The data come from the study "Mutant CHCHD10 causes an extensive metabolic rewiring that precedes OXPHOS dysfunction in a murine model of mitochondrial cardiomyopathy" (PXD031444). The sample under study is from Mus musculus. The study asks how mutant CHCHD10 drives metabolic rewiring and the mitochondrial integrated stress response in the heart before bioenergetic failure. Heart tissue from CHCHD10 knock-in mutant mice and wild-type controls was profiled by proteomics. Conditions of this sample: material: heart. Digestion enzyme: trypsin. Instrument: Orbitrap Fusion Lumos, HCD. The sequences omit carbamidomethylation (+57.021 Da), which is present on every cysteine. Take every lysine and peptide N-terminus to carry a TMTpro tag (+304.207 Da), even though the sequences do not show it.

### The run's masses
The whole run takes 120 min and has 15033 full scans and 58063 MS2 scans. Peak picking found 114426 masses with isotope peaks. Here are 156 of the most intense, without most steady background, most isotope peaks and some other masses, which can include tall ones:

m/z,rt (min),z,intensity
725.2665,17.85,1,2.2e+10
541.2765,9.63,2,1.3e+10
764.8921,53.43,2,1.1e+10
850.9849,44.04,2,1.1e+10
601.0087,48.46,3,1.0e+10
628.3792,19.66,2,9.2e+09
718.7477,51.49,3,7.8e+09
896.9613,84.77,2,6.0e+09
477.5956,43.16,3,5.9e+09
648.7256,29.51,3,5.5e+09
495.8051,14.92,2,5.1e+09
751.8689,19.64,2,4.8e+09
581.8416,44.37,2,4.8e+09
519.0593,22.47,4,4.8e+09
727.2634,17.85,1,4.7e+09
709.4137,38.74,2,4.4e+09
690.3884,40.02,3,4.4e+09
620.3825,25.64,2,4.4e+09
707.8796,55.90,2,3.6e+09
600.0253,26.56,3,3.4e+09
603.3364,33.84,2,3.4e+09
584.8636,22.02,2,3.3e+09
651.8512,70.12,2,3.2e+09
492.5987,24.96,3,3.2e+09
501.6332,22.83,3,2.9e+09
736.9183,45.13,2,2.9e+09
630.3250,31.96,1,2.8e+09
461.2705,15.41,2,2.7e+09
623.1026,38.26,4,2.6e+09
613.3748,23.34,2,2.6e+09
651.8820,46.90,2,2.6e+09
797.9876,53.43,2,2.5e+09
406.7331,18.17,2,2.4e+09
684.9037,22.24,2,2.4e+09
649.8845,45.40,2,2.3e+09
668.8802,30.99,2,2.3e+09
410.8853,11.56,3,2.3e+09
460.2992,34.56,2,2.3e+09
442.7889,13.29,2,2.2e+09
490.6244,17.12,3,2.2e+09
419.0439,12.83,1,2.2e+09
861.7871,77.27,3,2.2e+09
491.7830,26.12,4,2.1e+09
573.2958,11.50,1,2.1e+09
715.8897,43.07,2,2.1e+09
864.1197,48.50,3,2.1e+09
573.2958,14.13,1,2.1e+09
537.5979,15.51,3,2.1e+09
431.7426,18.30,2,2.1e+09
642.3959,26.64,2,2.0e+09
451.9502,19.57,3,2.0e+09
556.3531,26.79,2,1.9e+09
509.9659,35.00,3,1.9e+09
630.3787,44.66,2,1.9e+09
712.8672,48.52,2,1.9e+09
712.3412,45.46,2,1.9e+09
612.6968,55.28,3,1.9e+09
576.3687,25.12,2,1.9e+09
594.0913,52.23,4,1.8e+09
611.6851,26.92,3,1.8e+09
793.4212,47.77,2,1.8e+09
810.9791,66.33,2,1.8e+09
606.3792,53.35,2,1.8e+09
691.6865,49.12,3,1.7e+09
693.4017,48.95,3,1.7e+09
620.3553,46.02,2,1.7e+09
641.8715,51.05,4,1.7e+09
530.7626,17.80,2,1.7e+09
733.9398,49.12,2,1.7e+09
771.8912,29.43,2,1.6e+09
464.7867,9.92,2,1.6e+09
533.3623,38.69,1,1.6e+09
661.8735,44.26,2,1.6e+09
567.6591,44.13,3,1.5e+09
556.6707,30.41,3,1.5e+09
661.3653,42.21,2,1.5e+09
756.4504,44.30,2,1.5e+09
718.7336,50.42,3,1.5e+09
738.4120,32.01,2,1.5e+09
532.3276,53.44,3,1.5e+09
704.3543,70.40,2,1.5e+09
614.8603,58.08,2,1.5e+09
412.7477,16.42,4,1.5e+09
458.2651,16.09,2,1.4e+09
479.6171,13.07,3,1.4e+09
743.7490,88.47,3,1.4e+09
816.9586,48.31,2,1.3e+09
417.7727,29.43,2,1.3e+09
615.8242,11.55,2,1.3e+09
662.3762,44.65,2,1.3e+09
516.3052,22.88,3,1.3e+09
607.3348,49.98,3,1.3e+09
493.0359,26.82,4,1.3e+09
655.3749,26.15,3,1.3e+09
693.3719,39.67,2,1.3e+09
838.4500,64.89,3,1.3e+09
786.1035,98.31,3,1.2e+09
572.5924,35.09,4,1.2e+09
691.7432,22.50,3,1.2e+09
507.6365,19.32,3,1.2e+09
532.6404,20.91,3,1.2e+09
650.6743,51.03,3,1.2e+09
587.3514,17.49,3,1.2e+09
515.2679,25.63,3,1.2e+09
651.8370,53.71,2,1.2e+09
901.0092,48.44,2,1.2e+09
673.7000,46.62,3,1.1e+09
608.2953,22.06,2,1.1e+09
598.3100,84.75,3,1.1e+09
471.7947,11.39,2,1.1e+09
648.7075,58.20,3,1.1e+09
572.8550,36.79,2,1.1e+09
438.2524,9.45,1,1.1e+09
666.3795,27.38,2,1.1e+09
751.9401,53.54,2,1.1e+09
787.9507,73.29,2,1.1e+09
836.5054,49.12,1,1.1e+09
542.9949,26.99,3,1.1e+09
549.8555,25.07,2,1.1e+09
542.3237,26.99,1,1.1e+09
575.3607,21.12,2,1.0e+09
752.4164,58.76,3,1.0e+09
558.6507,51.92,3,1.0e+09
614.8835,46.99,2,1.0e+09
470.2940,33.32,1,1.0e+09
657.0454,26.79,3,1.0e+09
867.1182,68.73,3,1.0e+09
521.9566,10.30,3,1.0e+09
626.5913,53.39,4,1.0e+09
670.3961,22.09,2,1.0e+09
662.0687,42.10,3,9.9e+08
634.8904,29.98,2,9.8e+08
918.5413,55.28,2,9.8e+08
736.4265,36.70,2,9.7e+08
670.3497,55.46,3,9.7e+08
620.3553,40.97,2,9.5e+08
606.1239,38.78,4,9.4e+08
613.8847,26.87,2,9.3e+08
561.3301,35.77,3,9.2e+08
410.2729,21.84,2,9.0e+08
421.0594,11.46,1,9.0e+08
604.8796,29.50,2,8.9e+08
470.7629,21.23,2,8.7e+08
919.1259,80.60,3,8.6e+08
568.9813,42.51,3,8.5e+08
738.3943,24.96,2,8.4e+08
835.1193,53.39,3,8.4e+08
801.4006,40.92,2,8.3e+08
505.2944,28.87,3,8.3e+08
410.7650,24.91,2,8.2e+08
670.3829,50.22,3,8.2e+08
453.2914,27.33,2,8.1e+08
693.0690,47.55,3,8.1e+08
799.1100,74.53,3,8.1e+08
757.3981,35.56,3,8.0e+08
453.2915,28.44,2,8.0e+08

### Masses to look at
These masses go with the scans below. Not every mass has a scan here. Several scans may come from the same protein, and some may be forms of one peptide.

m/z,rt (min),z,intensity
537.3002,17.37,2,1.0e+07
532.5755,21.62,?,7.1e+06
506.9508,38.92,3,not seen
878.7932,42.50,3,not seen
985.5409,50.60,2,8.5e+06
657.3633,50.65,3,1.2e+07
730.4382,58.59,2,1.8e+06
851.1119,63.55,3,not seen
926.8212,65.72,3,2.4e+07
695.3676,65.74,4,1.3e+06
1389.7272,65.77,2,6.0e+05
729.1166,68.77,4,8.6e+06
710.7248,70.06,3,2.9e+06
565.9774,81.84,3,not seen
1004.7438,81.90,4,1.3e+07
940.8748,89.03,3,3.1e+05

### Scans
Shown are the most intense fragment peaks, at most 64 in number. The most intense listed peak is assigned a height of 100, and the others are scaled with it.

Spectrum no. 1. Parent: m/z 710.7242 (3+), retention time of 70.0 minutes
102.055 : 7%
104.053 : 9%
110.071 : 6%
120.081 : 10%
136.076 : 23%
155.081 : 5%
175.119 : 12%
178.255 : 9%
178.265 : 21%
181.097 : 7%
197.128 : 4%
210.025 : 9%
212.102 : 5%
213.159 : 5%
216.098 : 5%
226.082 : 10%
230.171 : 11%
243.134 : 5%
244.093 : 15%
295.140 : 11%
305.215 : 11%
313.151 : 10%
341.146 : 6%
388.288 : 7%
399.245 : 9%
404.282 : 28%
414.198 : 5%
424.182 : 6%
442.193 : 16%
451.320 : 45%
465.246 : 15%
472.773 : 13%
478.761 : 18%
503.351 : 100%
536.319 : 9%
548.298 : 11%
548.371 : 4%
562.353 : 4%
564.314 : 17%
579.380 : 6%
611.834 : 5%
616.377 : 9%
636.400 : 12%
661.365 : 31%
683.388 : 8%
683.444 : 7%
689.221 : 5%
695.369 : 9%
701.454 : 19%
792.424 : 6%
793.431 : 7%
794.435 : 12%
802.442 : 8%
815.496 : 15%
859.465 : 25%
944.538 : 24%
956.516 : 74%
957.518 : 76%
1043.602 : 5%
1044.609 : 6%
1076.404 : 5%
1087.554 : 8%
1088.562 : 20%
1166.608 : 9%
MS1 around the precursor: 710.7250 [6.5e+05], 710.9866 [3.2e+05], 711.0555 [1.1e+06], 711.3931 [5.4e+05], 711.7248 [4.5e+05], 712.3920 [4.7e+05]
Top hit: VVPTNEVMPGGETLNLR
Confidence: 0.99
Protein: Intermembrane lipid transfer protein VPS13A (Vps13a, Q5H8C4)
Annotation: 102.055 -> E immonium; 104.053 -> M immonium; 175.119 -> y1; 212.102 -> int PGG; 226.082 -> int GGE-H2O; 244.093 -> int GGE; 295.140 -> int PTN-H2O; 305.215 -> cleaved tag; 313.151 -> int PTN; 341.146 -> int PGGE; 404.282 -> b1; 442.193 -> int PTNE; 478.761 -> y9^2; 503.351 -> b2; 616.377 -> y5; 683.444 -> b4-H2O; 701.454 -> b4; 802.442 -> y7; 815.496 -> b5; 859.465 -> y8; 944.538 -> b6; 956.516 -> y9; 957.518 -> y9+i; 1043.602 -> b7; 1044.609 -> b7+i; 1087.554 -> y10

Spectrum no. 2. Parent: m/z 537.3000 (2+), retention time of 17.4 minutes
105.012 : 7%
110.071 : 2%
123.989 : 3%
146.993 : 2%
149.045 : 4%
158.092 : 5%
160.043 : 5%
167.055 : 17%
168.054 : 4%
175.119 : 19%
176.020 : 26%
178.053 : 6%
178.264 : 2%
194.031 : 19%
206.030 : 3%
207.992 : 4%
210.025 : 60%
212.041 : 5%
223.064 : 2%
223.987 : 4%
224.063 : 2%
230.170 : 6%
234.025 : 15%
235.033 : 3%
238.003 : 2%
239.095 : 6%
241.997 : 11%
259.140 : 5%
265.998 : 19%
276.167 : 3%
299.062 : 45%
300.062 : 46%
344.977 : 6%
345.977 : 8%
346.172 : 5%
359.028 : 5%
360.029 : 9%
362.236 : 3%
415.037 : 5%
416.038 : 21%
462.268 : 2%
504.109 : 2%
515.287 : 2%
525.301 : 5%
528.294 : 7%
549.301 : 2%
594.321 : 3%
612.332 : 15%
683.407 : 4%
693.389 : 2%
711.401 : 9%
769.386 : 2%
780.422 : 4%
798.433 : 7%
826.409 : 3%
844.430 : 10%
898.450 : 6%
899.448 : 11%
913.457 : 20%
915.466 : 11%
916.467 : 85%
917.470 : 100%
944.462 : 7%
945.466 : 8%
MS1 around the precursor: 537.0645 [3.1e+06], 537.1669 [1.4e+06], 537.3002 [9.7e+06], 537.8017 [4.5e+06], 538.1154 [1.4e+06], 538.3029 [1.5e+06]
Top hit: GYSVSTR
Confidence: 0.90
Protein: Plexin-B2 (Plxnb2, B2RXS4)
Annotation: 158.092 -> y1-NH3; 175.119 -> y1; 259.140 -> y2-NH3; 276.167 -> y2; 346.172 -> y3-NH3; 362.236 -> b1; 462.268 -> y4; 525.301 -> b2; 528.294 -> prec-H2O^2; 549.301 -> y5; 594.321 -> b3-H2O; 612.332 -> b3; 683.407 -> a4; 693.389 -> b4-H2O; 711.401 -> b4; 780.422 -> b5-H2O; 798.433 -> b5

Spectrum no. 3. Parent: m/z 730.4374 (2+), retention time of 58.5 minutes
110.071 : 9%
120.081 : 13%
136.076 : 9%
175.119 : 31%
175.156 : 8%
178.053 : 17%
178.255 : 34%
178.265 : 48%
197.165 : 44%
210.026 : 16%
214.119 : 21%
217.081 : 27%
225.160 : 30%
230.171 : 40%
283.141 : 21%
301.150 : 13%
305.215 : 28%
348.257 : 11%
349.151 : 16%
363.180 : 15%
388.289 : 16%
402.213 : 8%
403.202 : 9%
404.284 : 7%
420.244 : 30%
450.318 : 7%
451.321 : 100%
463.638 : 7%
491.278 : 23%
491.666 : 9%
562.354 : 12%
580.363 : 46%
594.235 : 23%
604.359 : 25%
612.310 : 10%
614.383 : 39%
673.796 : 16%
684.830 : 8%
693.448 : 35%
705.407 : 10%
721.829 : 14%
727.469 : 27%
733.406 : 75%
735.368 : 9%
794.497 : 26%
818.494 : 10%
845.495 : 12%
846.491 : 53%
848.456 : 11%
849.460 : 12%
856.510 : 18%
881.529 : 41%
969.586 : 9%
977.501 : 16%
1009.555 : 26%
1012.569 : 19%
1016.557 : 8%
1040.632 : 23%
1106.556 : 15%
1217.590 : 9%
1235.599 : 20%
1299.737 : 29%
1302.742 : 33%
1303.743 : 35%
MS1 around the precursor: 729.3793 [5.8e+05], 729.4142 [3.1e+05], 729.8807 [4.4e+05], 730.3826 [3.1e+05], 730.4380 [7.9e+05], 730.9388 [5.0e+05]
Top hit: DALEIYK
Confidence: 0.99
Protein: Clathrin coat assembly protein AP180 (Snap91, Q61548)
Annotation: 136.076 -> Y immonium; 305.215 -> cleaved tag; 420.244 -> b1; 451.321 -> y1; 491.278 -> b2; 604.359 -> b3; 614.383 -> y2; 705.407 -> a4; 727.469 -> y3; 733.406 -> b4; 818.494 -> a5; 846.491 -> b5; 856.510 -> y4; 969.586 -> y5; 1009.555 -> b6; 1040.632 -> y6

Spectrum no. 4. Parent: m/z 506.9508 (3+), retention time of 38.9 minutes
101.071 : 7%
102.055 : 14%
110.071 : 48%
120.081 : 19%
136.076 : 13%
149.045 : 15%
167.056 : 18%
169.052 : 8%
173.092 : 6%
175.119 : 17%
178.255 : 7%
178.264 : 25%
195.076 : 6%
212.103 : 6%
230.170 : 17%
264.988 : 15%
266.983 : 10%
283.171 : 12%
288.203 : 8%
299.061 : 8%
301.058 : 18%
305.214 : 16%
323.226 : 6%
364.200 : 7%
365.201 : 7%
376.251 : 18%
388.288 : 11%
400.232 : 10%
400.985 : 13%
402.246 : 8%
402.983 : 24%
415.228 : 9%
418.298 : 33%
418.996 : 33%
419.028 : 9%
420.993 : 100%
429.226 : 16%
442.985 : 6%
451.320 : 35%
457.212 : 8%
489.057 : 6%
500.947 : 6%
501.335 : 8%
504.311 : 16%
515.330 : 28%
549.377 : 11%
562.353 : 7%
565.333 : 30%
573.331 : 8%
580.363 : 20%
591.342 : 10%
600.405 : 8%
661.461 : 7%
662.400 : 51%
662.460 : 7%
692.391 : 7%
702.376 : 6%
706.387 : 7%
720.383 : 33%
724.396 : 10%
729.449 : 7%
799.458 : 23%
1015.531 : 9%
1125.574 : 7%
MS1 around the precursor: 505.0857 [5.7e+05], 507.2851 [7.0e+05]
Top hit: AQSEHFINLR
Confidence: 0.99
Protein: Calpain-1 catalytic subunit (Capn1, O35350)
Annotation: 101.071 -> Q immonium; 102.055 -> E immonium; 110.071 -> H immonium; 120.081 -> F immonium; 175.119 -> y1; 288.203 -> y2; 305.214 -> cleaved tag; 376.251 -> b1; 400.232 -> y6^2; 402.246 -> y3; 429.226 -> b5^2; 500.947 -> prec-H2O^3; 504.311 -> b2; 515.330 -> y4; 573.331 -> b3-H2O; 591.342 -> b3; 662.400 -> y5; 692.391 -> a4; 702.376 -> b4-H2O; 720.383 -> b4; 799.458 -> y6; 1015.531 -> y8; 1125.574 -> y9-H2O

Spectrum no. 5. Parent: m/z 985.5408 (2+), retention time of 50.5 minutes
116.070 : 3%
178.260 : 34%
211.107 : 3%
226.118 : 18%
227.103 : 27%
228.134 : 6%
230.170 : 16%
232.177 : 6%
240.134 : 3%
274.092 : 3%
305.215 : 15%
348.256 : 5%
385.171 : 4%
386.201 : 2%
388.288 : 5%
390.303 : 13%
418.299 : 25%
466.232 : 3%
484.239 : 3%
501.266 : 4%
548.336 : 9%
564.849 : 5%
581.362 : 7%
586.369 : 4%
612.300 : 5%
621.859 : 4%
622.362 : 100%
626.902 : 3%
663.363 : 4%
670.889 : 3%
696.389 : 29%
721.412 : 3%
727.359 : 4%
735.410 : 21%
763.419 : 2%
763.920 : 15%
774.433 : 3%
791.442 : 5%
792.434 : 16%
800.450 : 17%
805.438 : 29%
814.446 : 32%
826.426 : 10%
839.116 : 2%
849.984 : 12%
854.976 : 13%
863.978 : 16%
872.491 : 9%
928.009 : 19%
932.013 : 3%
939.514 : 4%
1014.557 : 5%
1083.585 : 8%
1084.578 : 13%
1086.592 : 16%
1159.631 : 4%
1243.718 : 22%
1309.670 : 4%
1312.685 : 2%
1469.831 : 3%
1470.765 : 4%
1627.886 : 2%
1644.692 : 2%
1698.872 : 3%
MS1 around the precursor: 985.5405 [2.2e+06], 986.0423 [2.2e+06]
Top hit: IYDKDPEGTVQP
Confidence: 0.99
Protein: Cysteine-rich protein 2 (Crip2, Q9DCT8)
Annotation: 116.070 -> y1; 226.118 -> y2-H2O; 227.103 -> y2-NH3; 228.134 -> int VQ; 305.215 -> cleaved tag; 385.171 -> int PEGT; 386.201 -> int GTVQ; 390.303 -> a1; 418.299 -> b1; 484.239 -> y5-NH3; 501.266 -> y5; 548.336 -> int DK; 581.362 -> b2; 612.300 -> y6-H2O; 663.363 -> int DKD; 670.889 -> b6^2; 696.389 -> b3; 727.359 -> y7; 735.410 -> b7^2; 763.920 -> b8^2; 774.433 -> int KDPE; 805.438 -> b9-H2O^2; 814.446 -> b9^2; 826.426 -> int YDKD; 854.976 -> b10-H2O^2; 863.978 -> b10^2; 928.009 -> b11^2; 1243.718 -> b5; 1627.886 -> b9

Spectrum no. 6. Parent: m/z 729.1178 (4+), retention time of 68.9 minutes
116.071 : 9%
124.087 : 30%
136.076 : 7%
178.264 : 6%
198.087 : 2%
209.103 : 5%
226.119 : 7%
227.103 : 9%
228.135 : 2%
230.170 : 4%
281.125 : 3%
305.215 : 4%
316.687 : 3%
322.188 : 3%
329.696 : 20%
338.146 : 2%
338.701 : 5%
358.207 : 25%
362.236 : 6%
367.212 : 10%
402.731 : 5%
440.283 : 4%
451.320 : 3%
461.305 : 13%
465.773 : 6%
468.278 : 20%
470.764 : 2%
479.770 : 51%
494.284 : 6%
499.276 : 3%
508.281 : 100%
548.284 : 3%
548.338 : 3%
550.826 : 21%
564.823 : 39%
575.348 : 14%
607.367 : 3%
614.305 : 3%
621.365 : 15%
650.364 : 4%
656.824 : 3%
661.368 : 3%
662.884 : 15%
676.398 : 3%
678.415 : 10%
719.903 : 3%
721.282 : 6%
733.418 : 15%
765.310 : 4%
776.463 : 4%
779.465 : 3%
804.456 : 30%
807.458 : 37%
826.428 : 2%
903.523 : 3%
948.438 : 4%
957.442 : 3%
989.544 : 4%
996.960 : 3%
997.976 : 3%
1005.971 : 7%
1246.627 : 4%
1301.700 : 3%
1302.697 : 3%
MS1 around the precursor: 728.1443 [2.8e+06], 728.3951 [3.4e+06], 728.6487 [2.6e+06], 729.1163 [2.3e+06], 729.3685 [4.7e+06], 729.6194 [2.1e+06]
Top hit: GVNTGAVGSYIYDKDPEGTVQP, carrying a calcium ion in place of two protons (+37.947 Da) at an undetermined site
Confidence: 0.40
Protein: Cysteine-rich protein 2 (Crip2, Q9DCT8), if the peptide is right
Annotation: 116.071 -> y1; 136.076 -> Y immonium; 226.119 -> y2-H2O; 227.103 -> y2-NH3; 305.215 -> cleaved tag; 362.236 -> b1; 461.305 -> b2; 575.348 -> b3; 656.824 -> y9^2; 676.398 -> b4; 733.418 -> b5; 765.310 -> y7; 776.463 -> a6; 804.456 -> b6; 903.523 -> b7; 996.960 -> y15-H2O^2; 1005.971 -> y15^2

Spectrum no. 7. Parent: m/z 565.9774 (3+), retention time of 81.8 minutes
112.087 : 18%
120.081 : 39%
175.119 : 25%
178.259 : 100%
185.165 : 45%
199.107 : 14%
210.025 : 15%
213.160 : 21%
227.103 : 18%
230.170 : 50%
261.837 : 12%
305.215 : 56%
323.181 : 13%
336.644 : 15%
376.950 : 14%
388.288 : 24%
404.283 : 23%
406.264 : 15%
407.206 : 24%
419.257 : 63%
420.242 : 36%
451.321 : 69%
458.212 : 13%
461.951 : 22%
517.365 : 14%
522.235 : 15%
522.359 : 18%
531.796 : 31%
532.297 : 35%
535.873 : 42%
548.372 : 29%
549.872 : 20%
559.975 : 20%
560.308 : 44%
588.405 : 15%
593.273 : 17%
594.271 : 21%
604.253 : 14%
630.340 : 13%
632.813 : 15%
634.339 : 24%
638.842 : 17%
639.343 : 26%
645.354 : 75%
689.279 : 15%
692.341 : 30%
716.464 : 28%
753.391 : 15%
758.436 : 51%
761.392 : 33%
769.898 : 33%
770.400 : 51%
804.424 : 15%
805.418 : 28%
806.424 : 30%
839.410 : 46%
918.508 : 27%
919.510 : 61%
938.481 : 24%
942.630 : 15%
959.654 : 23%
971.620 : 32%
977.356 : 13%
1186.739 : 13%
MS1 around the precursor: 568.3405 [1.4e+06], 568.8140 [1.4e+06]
Top hit: NPEIVFVADMTR
Confidence: 0.90
Protein: Intermembrane lipid transfer protein VPS13A (Vps13a, Q5H8C4)
Annotation: 112.087 -> R-NH3 immonium; 120.081 -> F immonium; 175.119 -> y1; 305.215 -> cleaved tag; 407.206 -> y3; 419.257 -> b1; 522.235 -> y4; 559.975 -> prec-H2O^3; 593.273 -> y5; 645.354 -> b3; 692.341 -> y6; 758.436 -> b4; 839.410 -> y7; 938.481 -> y8

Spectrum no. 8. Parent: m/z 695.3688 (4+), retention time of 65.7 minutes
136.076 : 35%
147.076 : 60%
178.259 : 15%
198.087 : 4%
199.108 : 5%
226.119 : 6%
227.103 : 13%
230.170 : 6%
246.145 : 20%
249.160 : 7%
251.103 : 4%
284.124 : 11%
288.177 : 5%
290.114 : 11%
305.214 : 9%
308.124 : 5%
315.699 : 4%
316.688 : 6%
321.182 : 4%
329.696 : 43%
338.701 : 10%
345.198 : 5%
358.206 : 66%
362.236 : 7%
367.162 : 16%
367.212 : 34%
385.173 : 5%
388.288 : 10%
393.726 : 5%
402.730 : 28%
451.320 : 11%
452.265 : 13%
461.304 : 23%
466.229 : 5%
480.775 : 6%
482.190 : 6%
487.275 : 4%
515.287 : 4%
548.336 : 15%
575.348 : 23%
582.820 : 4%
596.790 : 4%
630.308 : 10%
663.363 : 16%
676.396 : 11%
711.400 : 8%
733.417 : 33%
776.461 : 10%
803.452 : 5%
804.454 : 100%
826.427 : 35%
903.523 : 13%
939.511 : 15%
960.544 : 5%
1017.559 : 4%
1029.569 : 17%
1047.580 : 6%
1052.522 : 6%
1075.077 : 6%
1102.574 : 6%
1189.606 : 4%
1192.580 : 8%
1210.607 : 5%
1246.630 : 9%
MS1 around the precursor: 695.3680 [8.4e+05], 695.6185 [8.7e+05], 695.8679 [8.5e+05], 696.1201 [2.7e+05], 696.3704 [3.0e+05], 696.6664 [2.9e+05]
Top hit: GVNTGAVGSYIYDKDPEGTVQ
Confidence: 0.99
Protein: Cysteine-rich protein 2 (Crip2, Q9DCT8)
Annotation: 136.076 -> Y immonium; 147.076 -> y1; 199.108 -> int PE-CO; 227.103 -> int PE; 246.145 -> y2; 251.103 -> int SY; 284.124 -> int PEG; 290.114 -> int GSY-H2O; 305.214 -> cleaved tag; 308.124 -> int GSY; 362.236 -> b1; 385.173 -> int PEGT; 461.304 -> b2; 548.336 -> int DK; 575.348 -> b3; 630.308 -> y6; 663.363 -> int DKD; 676.396 -> b4; 711.400 -> int YDK; 733.417 -> b5; 776.461 -> a6; 804.454 -> b6; 826.427 -> int YDKD; 903.523 -> b7; 960.544 -> b8; 1017.559 -> b14^2; 1029.569 -> b9-H2O; 1047.580 -> b9; 1075.077 -> b15^2

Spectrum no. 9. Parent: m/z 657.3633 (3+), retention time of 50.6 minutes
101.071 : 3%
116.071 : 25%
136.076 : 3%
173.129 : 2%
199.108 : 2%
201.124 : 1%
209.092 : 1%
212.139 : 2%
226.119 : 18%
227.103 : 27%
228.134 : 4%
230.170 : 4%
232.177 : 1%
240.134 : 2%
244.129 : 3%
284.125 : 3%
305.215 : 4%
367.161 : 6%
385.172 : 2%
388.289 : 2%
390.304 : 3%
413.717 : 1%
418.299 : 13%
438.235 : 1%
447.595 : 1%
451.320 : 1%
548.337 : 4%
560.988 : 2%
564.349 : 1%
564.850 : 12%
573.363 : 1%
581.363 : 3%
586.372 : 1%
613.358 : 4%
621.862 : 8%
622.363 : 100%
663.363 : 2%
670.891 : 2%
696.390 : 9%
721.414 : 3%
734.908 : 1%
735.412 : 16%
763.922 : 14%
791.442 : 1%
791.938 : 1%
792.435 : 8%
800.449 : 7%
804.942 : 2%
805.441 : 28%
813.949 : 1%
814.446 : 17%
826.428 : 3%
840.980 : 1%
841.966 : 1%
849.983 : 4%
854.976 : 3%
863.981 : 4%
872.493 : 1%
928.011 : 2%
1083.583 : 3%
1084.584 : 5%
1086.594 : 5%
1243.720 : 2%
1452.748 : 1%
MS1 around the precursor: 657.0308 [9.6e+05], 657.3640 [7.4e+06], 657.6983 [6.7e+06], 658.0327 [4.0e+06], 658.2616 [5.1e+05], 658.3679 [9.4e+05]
Same neutral mass as scan 5, in a different charge state and at about the same time. Recurring here: that scan's b5, b6^2, b7^2, b8^2, b9^2, b10^2, b11^2 and y1.
Top hit: IYDKDPEGTVQP
Confidence: 0.99
Protein: Cysteine-rich protein 2 (Crip2, Q9DCT8)
Annotation: 101.071 -> Q immonium; 116.071 -> y1; 136.076 -> Y immonium; 173.129 -> int TV-CO; 201.124 -> int TV; 226.119 -> y2-H2O; 227.103 -> y2-NH3; 228.134 -> int VQ; 244.129 -> y2; 284.125 -> int PEG; 305.215 -> cleaved tag; 385.172 -> int PEGT; 390.304 -> a1; 418.299 -> b1; 548.337 -> int DK; 564.850 -> b4^2; 581.363 -> b2; 613.358 -> b5-H2O^2; 622.363 -> b5^2; 663.363 -> int DKD; 670.891 -> b6^2; 696.390 -> b3; 735.412 -> b7^2; 763.922 -> b8^2; 805.441 -> b9-H2O^2; 814.446 -> b9^2; 826.428 -> int YDKD; 854.976 -> b10-H2O^2; 863.981 -> b10^2; 928.011 -> b11^2; 1243.720 -> b5

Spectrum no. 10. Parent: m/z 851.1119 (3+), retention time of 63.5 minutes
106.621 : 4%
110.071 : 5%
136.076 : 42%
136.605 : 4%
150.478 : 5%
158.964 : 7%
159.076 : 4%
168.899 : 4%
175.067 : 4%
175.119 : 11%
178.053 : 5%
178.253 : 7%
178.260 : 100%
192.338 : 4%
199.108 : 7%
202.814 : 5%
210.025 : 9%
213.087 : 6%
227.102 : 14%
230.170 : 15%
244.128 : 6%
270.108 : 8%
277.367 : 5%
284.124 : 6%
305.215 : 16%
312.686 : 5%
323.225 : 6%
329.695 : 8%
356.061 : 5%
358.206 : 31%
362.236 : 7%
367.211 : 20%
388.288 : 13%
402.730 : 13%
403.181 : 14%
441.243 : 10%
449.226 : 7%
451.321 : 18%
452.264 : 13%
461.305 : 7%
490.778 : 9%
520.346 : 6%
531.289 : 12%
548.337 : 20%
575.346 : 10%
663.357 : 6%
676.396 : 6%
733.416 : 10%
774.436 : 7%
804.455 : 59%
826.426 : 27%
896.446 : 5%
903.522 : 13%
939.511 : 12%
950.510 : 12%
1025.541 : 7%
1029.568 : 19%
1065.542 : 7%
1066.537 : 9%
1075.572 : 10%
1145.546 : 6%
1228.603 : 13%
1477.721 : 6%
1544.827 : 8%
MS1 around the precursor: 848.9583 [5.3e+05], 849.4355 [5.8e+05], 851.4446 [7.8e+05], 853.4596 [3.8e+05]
Compared with scan 8, the neutral mass is about 227.13 Da lighter. Shared peaks include that scan's b1, b2, b3, b4, b5, b6 and b7. Shifted by that mass: that scan's y6 to 403.181 (y4 here).
Top hit: GVNTGAVGSYIYDKDPEGT
Confidence: 0.99
Protein: Cysteine-rich protein 2 (Crip2, Q9DCT8)
Annotation: 136.076 -> Y immonium; 159.076 -> y2-H2O; 244.128 -> int VGS; 284.124 -> int PEG; 305.215 -> cleaved tag; 362.236 -> b1; 403.181 -> y4; 461.305 -> b2; 575.346 -> b3; 676.396 -> b4; 733.416 -> b5; 774.436 -> int KDPE; 804.455 -> b6; 826.426 -> int YDKD; 903.522 -> b7; 950.510 -> y6; 1029.568 -> b9-H2O; 1065.542 -> y7; 1066.537 -> y7+i; 1228.603 -> y8

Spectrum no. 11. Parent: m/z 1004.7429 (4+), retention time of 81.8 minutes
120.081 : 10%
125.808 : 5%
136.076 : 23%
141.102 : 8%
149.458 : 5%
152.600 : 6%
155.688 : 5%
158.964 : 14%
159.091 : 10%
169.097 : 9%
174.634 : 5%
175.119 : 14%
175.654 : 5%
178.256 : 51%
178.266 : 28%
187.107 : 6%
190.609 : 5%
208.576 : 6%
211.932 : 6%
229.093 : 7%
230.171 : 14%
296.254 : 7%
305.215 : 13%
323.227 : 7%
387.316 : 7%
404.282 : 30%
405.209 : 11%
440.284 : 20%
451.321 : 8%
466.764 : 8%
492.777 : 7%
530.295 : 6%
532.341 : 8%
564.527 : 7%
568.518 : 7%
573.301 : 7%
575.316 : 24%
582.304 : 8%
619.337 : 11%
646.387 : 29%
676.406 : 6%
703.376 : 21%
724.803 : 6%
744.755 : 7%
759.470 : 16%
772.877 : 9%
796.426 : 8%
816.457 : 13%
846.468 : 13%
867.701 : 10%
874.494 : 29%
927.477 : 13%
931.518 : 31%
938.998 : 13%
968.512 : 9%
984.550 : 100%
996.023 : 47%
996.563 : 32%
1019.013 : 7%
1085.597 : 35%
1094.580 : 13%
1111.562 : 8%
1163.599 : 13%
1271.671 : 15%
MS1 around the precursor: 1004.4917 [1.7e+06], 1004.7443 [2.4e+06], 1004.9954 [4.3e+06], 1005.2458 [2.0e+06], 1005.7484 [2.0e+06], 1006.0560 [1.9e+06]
Top hit: not identified

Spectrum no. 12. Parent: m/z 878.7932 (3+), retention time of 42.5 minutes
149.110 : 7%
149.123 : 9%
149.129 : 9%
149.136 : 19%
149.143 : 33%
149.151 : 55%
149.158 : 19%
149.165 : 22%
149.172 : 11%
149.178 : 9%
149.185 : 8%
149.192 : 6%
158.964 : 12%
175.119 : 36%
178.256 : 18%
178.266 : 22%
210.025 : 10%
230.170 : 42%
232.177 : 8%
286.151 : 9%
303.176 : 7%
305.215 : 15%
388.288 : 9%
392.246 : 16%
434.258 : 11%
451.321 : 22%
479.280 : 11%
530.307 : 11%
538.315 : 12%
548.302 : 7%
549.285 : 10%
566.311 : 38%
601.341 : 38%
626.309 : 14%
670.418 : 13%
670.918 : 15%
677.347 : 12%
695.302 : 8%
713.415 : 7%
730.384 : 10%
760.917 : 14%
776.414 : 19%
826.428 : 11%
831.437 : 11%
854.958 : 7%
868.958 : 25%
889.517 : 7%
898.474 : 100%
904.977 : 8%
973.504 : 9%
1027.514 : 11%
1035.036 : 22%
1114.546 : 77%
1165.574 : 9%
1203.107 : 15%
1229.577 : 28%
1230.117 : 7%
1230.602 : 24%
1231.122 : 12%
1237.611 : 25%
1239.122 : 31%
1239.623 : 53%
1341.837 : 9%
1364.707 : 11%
Top hit: SSSPYFKDSEPAEAGGIQR
Confidence: 0.99
Protein: Sorting nexin-9 (Snx9, Q91VH2)
Annotation: 175.119 -> y1; 286.151 -> y2-NH3; 303.176 -> y2; 305.215 -> cleaved tag; 392.246 -> b1; 479.280 -> b2; 530.307 -> y5; 538.315 -> a3; 548.302 -> b3-H2O; 566.311 -> b3; 601.341 -> y6; 730.384 -> y7; 760.917 -> b8^2; 826.428 -> b5; 831.437 -> y13^2; 868.958 -> b10^2; 898.474 -> y9; 904.977 -> y14^2; 973.504 -> b6; 1027.514 -> y10; 1035.036 -> y16^2; 1114.546 -> y11; 1229.577 -> y12

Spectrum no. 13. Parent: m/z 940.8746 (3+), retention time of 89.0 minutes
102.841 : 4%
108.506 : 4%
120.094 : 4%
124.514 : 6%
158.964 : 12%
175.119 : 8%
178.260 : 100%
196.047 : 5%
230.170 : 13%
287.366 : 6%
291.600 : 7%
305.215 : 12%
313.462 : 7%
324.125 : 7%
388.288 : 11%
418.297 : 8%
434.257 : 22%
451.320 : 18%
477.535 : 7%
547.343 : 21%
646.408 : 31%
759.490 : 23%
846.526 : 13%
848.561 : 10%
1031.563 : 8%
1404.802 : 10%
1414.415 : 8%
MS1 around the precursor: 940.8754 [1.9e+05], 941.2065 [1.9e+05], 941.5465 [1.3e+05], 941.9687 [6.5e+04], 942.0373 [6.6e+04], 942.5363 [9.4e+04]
Top hit: EIVISPASDTVGELEQQLKR
Confidence: 0.90
Protein: Protein Hook homolog 1 (Hook1, Q8BIL5)
Annotation: 175.119 -> y1; 305.215 -> cleaved tag; 434.257 -> b1; 547.343 -> b2; 646.408 -> b3; 759.490 -> b4; 846.526 -> b5; 848.561 -> y4; 1031.563 -> y16^2; 1404.802 -> y9

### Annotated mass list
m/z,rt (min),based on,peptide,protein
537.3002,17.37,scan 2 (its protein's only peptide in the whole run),GYSVSTR,Plxnb2 (rests on one peptide)
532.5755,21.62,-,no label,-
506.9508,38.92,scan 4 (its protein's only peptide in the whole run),AQSEHFINLR,Capn1 (rests on one peptide)
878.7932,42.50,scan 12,SSSPYFKDSEPAEAGGIQR,Snx9
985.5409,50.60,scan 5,IYDKDPEGTVQP,Crip2
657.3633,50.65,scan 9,IYDKDPEGTVQP,Crip2
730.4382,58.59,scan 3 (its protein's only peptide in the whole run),DALEIYK,Snap91 (rests on one peptide)
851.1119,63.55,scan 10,GVNTGAVGSYIYDKDPEGT,Crip2
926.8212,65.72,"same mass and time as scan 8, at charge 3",GVNTGAVGSYIYDKDPEGTVQ,Crip2
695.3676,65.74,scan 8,GVNTGAVGSYIYDKDPEGTVQ,Crip2
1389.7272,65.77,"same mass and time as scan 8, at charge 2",GVNTGAVGSYIYDKDPEGTVQ,Crip2
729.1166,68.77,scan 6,"GVNTGAVGSYIYDKDPEGTVQP plus a calcium ion in place of two protons (+37.947 Da), site not determined (only a guess)","Crip2, if the peptide is right"
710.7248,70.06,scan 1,VVPTNEVMPGGETLNLR,Vps13a
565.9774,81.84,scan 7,NPEIVFVADMTR,Vps13a
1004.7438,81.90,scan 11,no label,-
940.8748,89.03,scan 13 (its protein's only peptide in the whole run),EIVISPASDTVGELEQQLKR,Hook1 (rests on one peptide)

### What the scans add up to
- Scans 1 and 7: 2 peptides of Intermembrane lipid transfer protein VPS13A (Vps13a, Q5H8C4). These scans cover residues 1553-1564 and 1702-1718 of its 3166 residues.
- Scans 5, 8, 9 and 10: 3 peptides of Cysteine-rich protein 2 (Crip2, Q9DCT8). These scans cover residues 187-208 of its 208 residues. Scan 6 may belong here too.